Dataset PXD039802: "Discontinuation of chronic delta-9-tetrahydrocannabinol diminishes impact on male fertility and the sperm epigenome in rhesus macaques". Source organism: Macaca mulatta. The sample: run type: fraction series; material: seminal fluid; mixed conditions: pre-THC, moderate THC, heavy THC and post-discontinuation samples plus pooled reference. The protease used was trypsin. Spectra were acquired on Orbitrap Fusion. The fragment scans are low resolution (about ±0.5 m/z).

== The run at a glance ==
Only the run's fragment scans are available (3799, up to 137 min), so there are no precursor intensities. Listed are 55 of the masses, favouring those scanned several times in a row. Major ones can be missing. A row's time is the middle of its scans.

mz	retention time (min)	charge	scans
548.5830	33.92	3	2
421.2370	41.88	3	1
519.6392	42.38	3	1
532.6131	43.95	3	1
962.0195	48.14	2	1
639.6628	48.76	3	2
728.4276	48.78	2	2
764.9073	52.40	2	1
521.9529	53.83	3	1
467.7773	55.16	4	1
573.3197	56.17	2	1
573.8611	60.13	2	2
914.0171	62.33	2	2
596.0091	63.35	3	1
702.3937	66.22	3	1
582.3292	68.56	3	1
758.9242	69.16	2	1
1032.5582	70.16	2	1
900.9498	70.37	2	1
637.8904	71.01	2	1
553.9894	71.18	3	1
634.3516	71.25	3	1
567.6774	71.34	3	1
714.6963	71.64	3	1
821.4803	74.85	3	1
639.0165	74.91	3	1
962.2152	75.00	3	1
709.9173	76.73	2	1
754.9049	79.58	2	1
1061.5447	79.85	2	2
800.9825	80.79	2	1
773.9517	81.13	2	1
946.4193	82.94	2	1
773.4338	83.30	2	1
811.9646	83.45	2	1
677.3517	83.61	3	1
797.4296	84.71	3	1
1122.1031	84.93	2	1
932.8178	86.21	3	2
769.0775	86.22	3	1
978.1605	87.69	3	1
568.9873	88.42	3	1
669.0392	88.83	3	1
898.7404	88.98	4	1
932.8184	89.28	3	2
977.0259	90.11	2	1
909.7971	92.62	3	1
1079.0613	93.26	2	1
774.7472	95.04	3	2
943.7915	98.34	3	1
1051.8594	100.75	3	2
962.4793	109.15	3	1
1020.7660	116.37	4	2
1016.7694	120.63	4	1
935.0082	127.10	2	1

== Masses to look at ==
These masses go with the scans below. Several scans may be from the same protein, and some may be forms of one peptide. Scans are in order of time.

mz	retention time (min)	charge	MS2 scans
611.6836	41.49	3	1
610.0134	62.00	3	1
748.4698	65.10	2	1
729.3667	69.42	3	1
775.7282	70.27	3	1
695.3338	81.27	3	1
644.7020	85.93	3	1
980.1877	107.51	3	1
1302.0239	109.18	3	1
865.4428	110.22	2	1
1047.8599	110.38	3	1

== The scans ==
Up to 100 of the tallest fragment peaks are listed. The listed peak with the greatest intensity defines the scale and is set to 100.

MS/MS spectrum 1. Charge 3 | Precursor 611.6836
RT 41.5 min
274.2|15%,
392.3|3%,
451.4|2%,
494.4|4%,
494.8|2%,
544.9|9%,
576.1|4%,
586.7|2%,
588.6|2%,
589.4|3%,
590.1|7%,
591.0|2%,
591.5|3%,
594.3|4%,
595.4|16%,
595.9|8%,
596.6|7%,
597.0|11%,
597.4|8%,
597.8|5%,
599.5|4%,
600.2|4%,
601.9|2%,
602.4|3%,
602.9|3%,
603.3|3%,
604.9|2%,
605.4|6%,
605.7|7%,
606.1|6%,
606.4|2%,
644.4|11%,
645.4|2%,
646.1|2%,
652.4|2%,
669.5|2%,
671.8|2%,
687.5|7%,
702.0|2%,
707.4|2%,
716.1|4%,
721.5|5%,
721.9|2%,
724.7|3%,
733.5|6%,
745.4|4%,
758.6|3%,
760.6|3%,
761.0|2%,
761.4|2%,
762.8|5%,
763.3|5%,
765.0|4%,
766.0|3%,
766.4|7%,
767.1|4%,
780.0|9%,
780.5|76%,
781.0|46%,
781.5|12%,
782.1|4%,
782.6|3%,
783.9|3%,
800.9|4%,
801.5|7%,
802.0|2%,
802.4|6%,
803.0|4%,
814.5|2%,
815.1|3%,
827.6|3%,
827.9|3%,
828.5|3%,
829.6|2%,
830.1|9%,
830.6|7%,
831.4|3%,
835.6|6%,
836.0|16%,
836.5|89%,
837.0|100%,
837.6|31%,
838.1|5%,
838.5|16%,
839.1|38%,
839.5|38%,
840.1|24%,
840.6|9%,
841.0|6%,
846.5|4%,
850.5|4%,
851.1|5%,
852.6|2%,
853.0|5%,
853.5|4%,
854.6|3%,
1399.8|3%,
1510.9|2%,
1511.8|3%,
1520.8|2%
ID: (tmtpro)-SK(tmtpro)YTTPSGEVR
Match confidence: 99%
Peak assignments: y2 +VR at 274.2, y6 at 644.4, y7 +T at 745.4, y8 +T at 846.5, y10++ +K(tmtpro)Y at 721.5, b1 +(tmtpro)-S at 392.3, b4++ +K(tmtpro)YT at 544.9, b5++ +T at 595.4, b7++ +PS at 687.5, b8++ +G at 716.1, b9++ +E at 780.5, b10++ +V at 830.1, y6 M+1 at 645.4

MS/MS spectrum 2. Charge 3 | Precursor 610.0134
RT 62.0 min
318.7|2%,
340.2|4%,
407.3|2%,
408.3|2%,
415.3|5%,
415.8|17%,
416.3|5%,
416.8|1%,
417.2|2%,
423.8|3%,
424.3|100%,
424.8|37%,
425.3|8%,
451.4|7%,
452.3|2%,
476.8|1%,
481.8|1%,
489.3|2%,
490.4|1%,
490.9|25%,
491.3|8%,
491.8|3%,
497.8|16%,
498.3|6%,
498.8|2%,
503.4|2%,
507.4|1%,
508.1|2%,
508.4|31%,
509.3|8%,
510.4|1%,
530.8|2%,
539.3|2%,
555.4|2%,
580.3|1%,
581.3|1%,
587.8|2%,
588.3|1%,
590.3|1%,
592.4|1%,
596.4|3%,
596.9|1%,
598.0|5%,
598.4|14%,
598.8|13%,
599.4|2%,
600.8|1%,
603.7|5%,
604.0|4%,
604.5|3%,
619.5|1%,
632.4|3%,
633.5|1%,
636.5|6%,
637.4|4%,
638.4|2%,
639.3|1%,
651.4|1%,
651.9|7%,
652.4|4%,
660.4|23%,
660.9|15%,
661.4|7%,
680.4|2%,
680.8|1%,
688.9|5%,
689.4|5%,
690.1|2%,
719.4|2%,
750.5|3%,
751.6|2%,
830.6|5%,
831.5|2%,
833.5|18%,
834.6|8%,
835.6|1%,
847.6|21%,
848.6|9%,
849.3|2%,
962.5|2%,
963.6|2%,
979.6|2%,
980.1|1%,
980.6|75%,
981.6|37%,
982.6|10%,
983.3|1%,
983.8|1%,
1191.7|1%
ID: (tmtpro)-VVESNFPNQGK(tmtpro) via the M+1 peak
Match confidence: 90%
Peak assignments: y1 +K(tmtpro) at 451.4, y2 +G at 508.4, y3 +Q at 636.5, y4 +N at 750.5, y5 +P at 847.6, y5++ at 424.3, y6++ +F at 497.8, y8++ +SN at 598.4, b3 +(tmtpro)-VVE at 632.4, b5 +SN at 833.5, b6 +F at 980.6, b6++ at 490.9, b8++ +PN at 596.4, b9++ +Q at 660.4, b10++ +G at 688.9, y5-NH3 at 830.6, b6-H2O at 962.5, y1 M+1 at 452.3, y2 M+1 at 509.3, b3 M+1 at 633.5, y4 M+1 at 751.6, y5-NH3 M+1 at 831.5, b5 M+1 at 834.6, y5 M+1 at 848.6, b6-H2O M+1 at 963.6, b6 M+1 at 981.6

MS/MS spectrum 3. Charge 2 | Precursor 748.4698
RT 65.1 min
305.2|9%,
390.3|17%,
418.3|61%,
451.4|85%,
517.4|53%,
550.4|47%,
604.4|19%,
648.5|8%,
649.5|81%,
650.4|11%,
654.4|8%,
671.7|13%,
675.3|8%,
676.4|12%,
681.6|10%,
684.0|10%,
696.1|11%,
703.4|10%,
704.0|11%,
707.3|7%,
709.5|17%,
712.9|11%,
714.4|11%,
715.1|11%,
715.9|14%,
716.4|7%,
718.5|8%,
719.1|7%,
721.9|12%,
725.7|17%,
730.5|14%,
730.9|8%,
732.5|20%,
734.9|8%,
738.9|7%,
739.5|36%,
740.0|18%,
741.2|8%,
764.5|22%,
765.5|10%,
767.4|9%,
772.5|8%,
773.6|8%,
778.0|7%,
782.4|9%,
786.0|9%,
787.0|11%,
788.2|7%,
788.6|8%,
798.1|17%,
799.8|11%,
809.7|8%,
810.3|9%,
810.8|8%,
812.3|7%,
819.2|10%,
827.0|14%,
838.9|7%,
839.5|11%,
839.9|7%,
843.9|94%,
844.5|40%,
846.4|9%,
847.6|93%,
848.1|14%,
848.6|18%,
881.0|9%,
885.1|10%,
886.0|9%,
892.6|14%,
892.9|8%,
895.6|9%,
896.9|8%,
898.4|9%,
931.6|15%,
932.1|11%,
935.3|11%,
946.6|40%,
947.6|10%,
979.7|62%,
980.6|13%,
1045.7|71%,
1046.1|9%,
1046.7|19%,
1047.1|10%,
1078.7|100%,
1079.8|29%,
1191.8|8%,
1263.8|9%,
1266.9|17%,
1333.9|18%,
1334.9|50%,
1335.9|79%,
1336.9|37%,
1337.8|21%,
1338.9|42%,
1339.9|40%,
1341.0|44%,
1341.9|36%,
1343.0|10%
ID: (tmtpro)-IVSQDVVK(tmtpro)
Match confidence: 99%
Peak assignments: y1 +K(tmtpro) at 451.4, y2 +V at 550.4, y3 +V at 649.5, y4 +D at 764.5, y5 +Q at 892.6, y6 +S at 979.7, y7 +V at 1078.7, b1 +(tmtpro)-I at 418.3, b2 +V at 517.4, b3 +S at 604.4, b4 +Q at 732.5, b5 +D at 847.6, b6 +V at 946.6, b7 +V at 1045.7, b4-H2O at 714.4, a1 at 390.3, prec-H2O++ at 739.5, y3 M+1 at 650.4, y4 M+1 at 765.5, b6 M+1 at 947.6, y6 M+1 at 980.6, y7 M+1 at 1079.8

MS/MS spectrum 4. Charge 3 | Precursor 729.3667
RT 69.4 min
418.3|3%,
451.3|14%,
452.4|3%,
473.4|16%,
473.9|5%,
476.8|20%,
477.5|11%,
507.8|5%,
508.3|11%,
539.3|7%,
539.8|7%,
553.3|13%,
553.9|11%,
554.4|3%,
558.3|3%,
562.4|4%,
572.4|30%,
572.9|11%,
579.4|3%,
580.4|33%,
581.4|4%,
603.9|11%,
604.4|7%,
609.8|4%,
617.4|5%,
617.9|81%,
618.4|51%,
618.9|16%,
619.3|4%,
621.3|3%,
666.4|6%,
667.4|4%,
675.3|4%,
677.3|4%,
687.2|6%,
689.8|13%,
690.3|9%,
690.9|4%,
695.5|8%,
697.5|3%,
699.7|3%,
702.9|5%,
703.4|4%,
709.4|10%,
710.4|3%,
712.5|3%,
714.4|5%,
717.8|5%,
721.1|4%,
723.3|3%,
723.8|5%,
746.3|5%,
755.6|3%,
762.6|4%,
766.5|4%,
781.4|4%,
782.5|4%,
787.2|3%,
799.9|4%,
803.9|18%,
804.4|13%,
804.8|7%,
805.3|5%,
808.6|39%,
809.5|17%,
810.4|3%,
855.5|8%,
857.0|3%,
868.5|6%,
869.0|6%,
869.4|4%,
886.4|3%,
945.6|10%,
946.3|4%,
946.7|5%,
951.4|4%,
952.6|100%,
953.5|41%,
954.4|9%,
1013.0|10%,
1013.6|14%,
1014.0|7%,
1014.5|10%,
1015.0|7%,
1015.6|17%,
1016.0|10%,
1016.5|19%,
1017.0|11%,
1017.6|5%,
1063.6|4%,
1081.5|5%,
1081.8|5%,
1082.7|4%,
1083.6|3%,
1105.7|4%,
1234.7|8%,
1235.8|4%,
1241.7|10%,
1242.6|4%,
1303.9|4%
ID: (tmtpro)-LGSFVHC(cam)EPC(cam)DEK(tmtpro)
Match confidence: 99%
Peak assignments: y1 +K(tmtpro) at 451.3, y2 +E at 580.4, y3 +D at 695.5, y4 +C(cam) at 855.5, y5 +P at 952.6, y5++ at 476.8, y6 +E at 1081.5, y7 +C(cam) at 1241.7, y8++ +H at 689.8, b1 +(tmtpro)-L at 418.3, b4 +GSF at 709.4, b5 +V at 808.6, b6 +H at 945.6, b6++ at 473.4, b7 +C(cam) at 1105.7, b7++ at 553.3, b8 +E at 1234.7, b8++ at 617.9, b11++ or y10-H2O++ at 803.9, y1 M+1 at 452.4, y2 M+1 at 581.4, b4 M+1 at 710.4, b5 M+1 at 809.5, y5 M+1 at 953.5, b8 M+1 at 1235.8, y7 M+1 at 1242.6

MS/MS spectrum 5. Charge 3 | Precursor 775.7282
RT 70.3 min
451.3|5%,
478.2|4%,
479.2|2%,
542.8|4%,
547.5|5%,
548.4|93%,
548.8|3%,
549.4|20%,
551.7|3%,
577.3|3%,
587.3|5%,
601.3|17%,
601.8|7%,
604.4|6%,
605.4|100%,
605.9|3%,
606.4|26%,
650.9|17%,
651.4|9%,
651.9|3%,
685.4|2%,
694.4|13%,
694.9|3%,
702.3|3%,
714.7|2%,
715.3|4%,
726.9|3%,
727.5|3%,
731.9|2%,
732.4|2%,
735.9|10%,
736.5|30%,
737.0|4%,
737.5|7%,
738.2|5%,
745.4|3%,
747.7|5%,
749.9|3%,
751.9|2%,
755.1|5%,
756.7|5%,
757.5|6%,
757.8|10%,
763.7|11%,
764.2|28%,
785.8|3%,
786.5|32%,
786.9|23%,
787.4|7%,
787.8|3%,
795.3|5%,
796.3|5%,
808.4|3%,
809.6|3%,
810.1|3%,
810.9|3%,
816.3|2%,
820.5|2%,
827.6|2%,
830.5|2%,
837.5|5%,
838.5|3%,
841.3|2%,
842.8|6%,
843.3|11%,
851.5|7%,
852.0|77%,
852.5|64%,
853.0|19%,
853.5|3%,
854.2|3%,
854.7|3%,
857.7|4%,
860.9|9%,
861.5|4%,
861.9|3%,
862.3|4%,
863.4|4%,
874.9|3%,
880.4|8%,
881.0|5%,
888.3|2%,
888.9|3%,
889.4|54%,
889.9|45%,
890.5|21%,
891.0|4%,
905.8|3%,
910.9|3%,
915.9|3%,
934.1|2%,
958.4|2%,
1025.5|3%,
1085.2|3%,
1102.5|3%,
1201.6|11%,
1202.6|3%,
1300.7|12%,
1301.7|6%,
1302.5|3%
ID: (tmtpro)-SQDC(cam)YSGVVSTTMGPK(tmtpro)
Match confidence: 99%
Peak assignments: y1 +K(tmtpro) at 451.3, y2 +P at 548.4, y3 +G at 605.4, y4 +M at 736.5, y5 +T at 837.5, y7 +ST at 1025.5, b5 at 958.4, b7 +SG at 1102.5, b8 +V at 1201.6, b8++ at 601.3, b9 +V at 1300.7, b9++ at 650.9, b10++ +S at 694.4, b13++ +TTM at 860.9, b14++ +G at 889.4, b11-H2O++ at 735.9, b12-H2O++ at 786.5, b13-H2O++ at 852.0, b14-H2O++ at 880.4, y5 M+1 at 838.5, b8 M+1 at 1202.6, b9 M+1 at 1301.7

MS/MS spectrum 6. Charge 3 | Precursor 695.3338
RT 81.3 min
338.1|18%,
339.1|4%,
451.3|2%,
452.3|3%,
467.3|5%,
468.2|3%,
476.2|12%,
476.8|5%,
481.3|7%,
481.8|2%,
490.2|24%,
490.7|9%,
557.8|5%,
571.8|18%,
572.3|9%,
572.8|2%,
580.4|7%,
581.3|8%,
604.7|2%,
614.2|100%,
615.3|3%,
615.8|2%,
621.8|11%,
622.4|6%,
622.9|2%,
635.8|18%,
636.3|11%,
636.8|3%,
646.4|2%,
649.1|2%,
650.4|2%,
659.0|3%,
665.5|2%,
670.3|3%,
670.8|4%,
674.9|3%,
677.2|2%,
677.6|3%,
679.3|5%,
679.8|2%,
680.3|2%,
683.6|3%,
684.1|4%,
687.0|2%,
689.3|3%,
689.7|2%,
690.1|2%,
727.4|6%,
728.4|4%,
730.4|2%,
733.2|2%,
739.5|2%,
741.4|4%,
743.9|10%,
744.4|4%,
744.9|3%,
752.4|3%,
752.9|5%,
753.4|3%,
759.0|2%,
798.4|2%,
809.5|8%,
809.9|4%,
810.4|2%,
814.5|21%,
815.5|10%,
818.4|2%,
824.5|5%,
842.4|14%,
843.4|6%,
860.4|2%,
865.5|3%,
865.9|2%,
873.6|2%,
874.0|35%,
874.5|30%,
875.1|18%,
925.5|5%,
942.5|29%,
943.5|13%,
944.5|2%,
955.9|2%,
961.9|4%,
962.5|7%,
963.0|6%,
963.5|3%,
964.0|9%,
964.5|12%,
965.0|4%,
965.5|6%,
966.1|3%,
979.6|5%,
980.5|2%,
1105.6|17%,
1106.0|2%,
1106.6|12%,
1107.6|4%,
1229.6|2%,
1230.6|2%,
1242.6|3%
ID: (tmtpro)-FEC(cam)THYQSFLEYR
Match confidence: 99%
Peak assignments: y2 +YR at 338.1, y3 +E at 467.3, y4 +L at 580.4, y5 +F at 727.4, y6 +S at 814.5, y7 +Q at 942.5, y8 +Y at 1105.6, y9 +H at 1242.6, y9++ at 621.8, y11++ +C(cam)T at 752.4, b1 +(tmtpro)-F at 452.3, b2 +E at 581.3, b3 +C(cam) at 741.4, b4 +T at 842.4, b5 +H at 979.6, b5++ at 490.2, b6++ +Y at 571.8, b7++ +Q at 635.8, b8++ +S at 679.3, b10++ +FL at 809.5, b11++ +E at 874.0, y5 M+1 at 728.4, y6 M+1 at 815.5, b4 M+1 at 843.4, y7 M+1 at 943.5, b5 M+1 at 980.5

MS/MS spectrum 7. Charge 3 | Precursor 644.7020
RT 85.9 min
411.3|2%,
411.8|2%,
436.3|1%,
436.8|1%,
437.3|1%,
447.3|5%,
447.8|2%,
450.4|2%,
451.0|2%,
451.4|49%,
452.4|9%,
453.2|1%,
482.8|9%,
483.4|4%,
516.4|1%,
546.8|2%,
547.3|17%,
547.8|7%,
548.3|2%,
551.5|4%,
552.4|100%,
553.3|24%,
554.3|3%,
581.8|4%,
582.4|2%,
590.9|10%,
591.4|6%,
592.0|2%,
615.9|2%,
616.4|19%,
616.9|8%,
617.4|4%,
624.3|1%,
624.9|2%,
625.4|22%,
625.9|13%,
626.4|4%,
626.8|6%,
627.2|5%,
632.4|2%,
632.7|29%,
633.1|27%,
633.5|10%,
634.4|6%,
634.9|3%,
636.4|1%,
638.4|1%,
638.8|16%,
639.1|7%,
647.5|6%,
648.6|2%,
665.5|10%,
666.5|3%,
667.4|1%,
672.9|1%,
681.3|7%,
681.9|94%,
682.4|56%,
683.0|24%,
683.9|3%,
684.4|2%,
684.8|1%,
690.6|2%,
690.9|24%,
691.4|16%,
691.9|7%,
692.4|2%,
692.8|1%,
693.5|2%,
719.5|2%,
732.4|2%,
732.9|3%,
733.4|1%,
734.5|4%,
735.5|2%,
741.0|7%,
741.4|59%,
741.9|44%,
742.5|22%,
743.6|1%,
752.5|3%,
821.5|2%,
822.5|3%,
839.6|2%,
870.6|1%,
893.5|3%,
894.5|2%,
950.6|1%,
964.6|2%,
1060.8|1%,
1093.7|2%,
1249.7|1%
ID: (tmtpro)-ALGFEAAESSLTK(tmtpro)
Match confidence: 99%
Peak assignments: y1 +K(tmtpro) at 451.4, y2 +T at 552.4, y3 +L at 665.5, y4 +S at 752.5, y5 +S at 839.6, b6 at 893.5, b6++ at 447.3, b7 +A at 964.6, b7++ at 482.8, b9++ +ES at 590.9, b11++ +SL at 690.9, b12++ +T at 741.4, y3-H2O at 647.5, y4-H2O at 734.5, y5-H2O at 821.5, b10-H2O++ at 625.4, b11-H2O++ at 681.9, prec-H2O+++ at 638.8, y1 M+1 at 452.4, y2 M+1 at 553.3, y3-H2O M+1 at 648.6, y3 M+1 at 666.5, b6 M+1 at 894.5

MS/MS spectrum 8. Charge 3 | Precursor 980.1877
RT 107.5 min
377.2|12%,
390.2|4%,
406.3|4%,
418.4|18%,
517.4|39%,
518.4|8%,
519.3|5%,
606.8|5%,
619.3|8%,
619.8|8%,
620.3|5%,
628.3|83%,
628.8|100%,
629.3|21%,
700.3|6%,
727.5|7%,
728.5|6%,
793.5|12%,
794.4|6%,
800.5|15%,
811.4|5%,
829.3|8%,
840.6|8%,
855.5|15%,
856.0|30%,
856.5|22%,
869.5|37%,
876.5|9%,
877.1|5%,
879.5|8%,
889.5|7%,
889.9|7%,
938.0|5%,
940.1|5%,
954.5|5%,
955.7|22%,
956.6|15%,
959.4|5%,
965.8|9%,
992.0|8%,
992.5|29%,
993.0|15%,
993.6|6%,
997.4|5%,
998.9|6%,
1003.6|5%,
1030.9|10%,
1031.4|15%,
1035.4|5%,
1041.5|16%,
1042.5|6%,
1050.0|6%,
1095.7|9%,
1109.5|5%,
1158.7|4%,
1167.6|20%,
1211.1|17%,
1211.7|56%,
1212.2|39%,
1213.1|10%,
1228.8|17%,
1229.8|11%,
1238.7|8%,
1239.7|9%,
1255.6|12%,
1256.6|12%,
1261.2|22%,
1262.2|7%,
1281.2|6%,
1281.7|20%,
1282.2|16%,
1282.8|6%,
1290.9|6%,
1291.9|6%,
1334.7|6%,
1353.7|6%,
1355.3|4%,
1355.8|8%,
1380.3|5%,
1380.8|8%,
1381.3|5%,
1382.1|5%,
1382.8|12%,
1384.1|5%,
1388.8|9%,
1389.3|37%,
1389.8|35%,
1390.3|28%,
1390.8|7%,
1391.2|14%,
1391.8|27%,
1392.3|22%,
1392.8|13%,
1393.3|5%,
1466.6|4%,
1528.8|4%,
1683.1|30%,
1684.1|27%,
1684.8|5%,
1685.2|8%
ID: (tmtpro)-LVPLLDTGDIIIDGGNSEYRDTTR via the M+1 peak
Match confidence: 20%
Alternatives: (tmtpro)-LVPLLDTGDIIIDGGN(deam)SEYRDTTR, 20%
Peak assignments under the best match: y3 +TTR at 377.2, y6 +YRD at 811.4, y6++ at 406.3, y11 at 1255.6, y15++ at 855.5, y18++ +TGD at 992.0, y22++ at 1211.1, b1 +(tmtpro)-L at 418.4, b2 +V at 517.4, b4 +PL at 727.5, b5 +L at 840.6, b6 +D at 955.7, b9 +TGD at 1228.8, b13 at 1683.1, b21++ at 1281.2, y6-H2O at 793.5, b8-H2O at 1095.7, y17+++ or y11++ at 628.3, b2 M+1 at 518.4, b6 M+1 at 956.6, b9 M+1 at 1229.8, y11 M+1 at 1256.6, b13 M+1 at 1684.1

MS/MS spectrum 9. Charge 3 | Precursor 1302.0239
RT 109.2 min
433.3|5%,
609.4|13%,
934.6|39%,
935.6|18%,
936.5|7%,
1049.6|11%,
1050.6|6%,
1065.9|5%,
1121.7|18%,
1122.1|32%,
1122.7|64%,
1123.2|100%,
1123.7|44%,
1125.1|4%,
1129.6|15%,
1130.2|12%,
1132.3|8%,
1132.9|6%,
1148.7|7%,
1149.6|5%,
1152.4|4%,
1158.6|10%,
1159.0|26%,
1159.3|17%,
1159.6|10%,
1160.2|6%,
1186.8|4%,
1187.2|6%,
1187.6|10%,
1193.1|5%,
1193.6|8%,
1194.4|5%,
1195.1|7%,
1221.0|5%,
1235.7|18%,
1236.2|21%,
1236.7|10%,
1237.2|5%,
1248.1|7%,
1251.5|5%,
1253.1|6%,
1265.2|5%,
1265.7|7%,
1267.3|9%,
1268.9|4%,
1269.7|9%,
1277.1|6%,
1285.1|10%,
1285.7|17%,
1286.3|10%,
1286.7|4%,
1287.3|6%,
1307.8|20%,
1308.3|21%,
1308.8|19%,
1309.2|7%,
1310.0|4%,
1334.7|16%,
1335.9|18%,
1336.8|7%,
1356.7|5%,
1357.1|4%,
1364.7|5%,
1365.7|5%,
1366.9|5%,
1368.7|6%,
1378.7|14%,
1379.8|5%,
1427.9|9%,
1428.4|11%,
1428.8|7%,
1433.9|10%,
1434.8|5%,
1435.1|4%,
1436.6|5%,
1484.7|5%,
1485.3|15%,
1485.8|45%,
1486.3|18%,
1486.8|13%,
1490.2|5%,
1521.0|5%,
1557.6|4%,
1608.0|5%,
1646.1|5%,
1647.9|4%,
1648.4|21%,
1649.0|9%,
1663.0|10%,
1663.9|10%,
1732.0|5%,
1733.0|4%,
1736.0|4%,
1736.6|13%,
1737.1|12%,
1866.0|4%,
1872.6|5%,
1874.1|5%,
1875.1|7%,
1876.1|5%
ID: (tmtpro)-QPC(cam)PSQ(deam)YSSIK(tmtpro)EEDLVVWVDPLDGTK(tmtpro)
Match confidence: 65%
Alternatives: (tmtpro)-Q(deam)PC(cam)PSQYSSIK(tmtpro)EEDLVVWVDPLDGTK(tmtpro), 5%; (tmtpro)-QPC(cam)PSQYSSIK(tmtpro)EEDLVVWVDPLDGTK(tmtpro) via the M+1 peak, 5%
Peak assignments under the best match: y3 +GTK(tmtpro) at 609.4, y6 +PLD at 934.6, y7 +D at 1049.6, y8 +V at 1148.7, y9 +W at 1334.7, y10 +V at 1433.9, y12 +LV at 1646.1, y23++ at 1608.0, y25++ +PC(cam) at 1736.6, b14++ at 1130.2, b15++ +L at 1186.8, b16++ +V at 1236.2, b17++ +V at 1285.7, b18++ +W at 1378.7, b19++ +V at 1428.4, b20++ +D at 1485.8, b23++ +PLD at 1648.4, b10-NH3 at 1436.6, y6 M+1 at 935.6, y7 M+1 at 1050.6, y8 M+1 at 1149.6, y10 M+1 at 1434.8

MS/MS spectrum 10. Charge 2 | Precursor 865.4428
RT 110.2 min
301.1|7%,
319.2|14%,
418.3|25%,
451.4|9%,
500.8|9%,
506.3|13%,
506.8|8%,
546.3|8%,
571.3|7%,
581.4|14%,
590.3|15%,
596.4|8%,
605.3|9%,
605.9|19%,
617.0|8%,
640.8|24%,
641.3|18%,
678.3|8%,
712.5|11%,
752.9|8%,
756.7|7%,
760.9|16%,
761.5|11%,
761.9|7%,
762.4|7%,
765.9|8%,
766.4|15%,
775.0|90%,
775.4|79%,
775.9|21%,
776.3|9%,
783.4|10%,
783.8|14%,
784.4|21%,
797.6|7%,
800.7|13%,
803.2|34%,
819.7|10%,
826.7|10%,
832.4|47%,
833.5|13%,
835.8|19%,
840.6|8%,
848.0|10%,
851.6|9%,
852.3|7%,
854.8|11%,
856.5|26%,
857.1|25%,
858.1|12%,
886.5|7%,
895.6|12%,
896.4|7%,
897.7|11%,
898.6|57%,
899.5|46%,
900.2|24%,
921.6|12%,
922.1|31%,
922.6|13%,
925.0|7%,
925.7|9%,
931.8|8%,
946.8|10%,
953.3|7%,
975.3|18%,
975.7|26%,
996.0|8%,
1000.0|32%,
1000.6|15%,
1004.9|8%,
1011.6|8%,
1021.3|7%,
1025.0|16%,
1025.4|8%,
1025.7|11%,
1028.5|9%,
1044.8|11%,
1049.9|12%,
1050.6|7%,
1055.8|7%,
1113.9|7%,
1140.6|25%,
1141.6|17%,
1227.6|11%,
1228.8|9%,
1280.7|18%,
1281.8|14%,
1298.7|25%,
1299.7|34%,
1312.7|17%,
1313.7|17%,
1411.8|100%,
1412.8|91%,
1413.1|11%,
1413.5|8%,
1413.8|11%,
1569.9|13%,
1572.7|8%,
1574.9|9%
ID: (tmtpro)-IYMADLESALHY
Match confidence: 99%
Peak assignments: y2 +HY at 319.2, y5 +SAL at 590.3, y7 +LE at 832.4, y11 at 1312.7, b1 +(tmtpro)-I at 418.3, b2 +Y at 581.4, b3 +M at 712.5, b4 +A at 783.4, b5 +D at 898.6, b6 +L at 1011.6, b7 +E at 1140.6, b8 +S at 1227.6, b9 +A at 1298.7, b10 +L at 1411.8, b11++ +H at 775.0, y2-H2O at 301.1, y9-H2O at 1000.6, b9-H2O at 1280.7, prec-H2O++ at 856.5, y7 M+1 at 833.5, b7 M+1 at 1141.6, b8 M+1 at 1228.8, b9-H2O M+1 at 1281.8, y11 M+1 at 1313.7, b10 M+1 at 1412.8

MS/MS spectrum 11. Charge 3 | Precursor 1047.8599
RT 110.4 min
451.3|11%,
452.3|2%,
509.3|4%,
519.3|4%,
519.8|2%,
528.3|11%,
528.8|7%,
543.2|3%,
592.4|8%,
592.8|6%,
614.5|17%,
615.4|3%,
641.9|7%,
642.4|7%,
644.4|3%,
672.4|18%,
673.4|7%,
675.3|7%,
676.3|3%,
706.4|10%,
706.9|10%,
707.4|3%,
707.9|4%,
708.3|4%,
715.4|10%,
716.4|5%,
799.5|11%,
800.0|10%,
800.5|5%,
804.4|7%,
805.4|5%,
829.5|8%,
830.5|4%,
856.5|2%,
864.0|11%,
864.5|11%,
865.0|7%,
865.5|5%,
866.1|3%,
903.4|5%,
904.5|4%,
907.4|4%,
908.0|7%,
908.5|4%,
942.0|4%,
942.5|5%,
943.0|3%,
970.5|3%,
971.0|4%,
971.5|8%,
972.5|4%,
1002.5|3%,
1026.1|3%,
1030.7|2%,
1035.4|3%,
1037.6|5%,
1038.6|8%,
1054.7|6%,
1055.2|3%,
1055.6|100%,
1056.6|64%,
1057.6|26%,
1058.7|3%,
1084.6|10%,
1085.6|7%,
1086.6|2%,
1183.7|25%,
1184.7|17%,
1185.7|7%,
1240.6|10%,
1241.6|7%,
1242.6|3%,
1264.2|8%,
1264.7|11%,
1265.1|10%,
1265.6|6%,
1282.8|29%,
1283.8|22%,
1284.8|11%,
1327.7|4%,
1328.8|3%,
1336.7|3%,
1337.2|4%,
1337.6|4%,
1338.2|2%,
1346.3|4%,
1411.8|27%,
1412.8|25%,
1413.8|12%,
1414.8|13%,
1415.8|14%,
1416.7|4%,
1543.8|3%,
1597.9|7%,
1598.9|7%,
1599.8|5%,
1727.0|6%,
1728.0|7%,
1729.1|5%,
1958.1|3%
ID: not identified

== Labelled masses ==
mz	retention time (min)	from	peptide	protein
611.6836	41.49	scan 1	(tmtpro)-SK(tmtpro)YTTPSGEVR	NPEPPS
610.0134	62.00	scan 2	(tmtpro)-VVESNFPNQGK(tmtpro) via the M+1 peak	CA6
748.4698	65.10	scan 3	(tmtpro)-IVSQDVVK(tmtpro)	BPIFB1
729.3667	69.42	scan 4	(tmtpro)-LGSFVHC(cam)EPC(cam)DEK(tmtpro)	IGFBP5
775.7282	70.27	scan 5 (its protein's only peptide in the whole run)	(tmtpro)-SQDC(cam)YSGVVSTTMGPK(tmtpro)	PINLYP (rests on one peptide)
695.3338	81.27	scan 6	(tmtpro)-FEC(cam)THYQSFLEYR	COMT
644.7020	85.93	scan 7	(tmtpro)-ALGFEAAESSLTK(tmtpro)	BPIFB1
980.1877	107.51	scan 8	(tmtpro)-LVPLLDTGDIIIDGGNSEYRDTTR via the M+1 peak (only a guess)	PGD, if the peptide is right
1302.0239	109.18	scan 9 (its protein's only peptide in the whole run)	(tmtpro)-QPC(cam)PSQ(deam)YSSIK(tmtpro)EEDLVVWVDPLDGTK(tmtpro) (uncertain)	BPNT1, if the peptide is right (rests on one peptide)
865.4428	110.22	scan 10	(tmtpro)-IYMADLESALHY	QSOX1
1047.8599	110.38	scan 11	unknown	-

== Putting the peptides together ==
- Scans 3 and 7: 2 peptides of BPI fold-containing family B member 1 (BPIFB1, A0A5F8A3R2). These scans cover residues 330-337 and 500-512 of its 531 residues.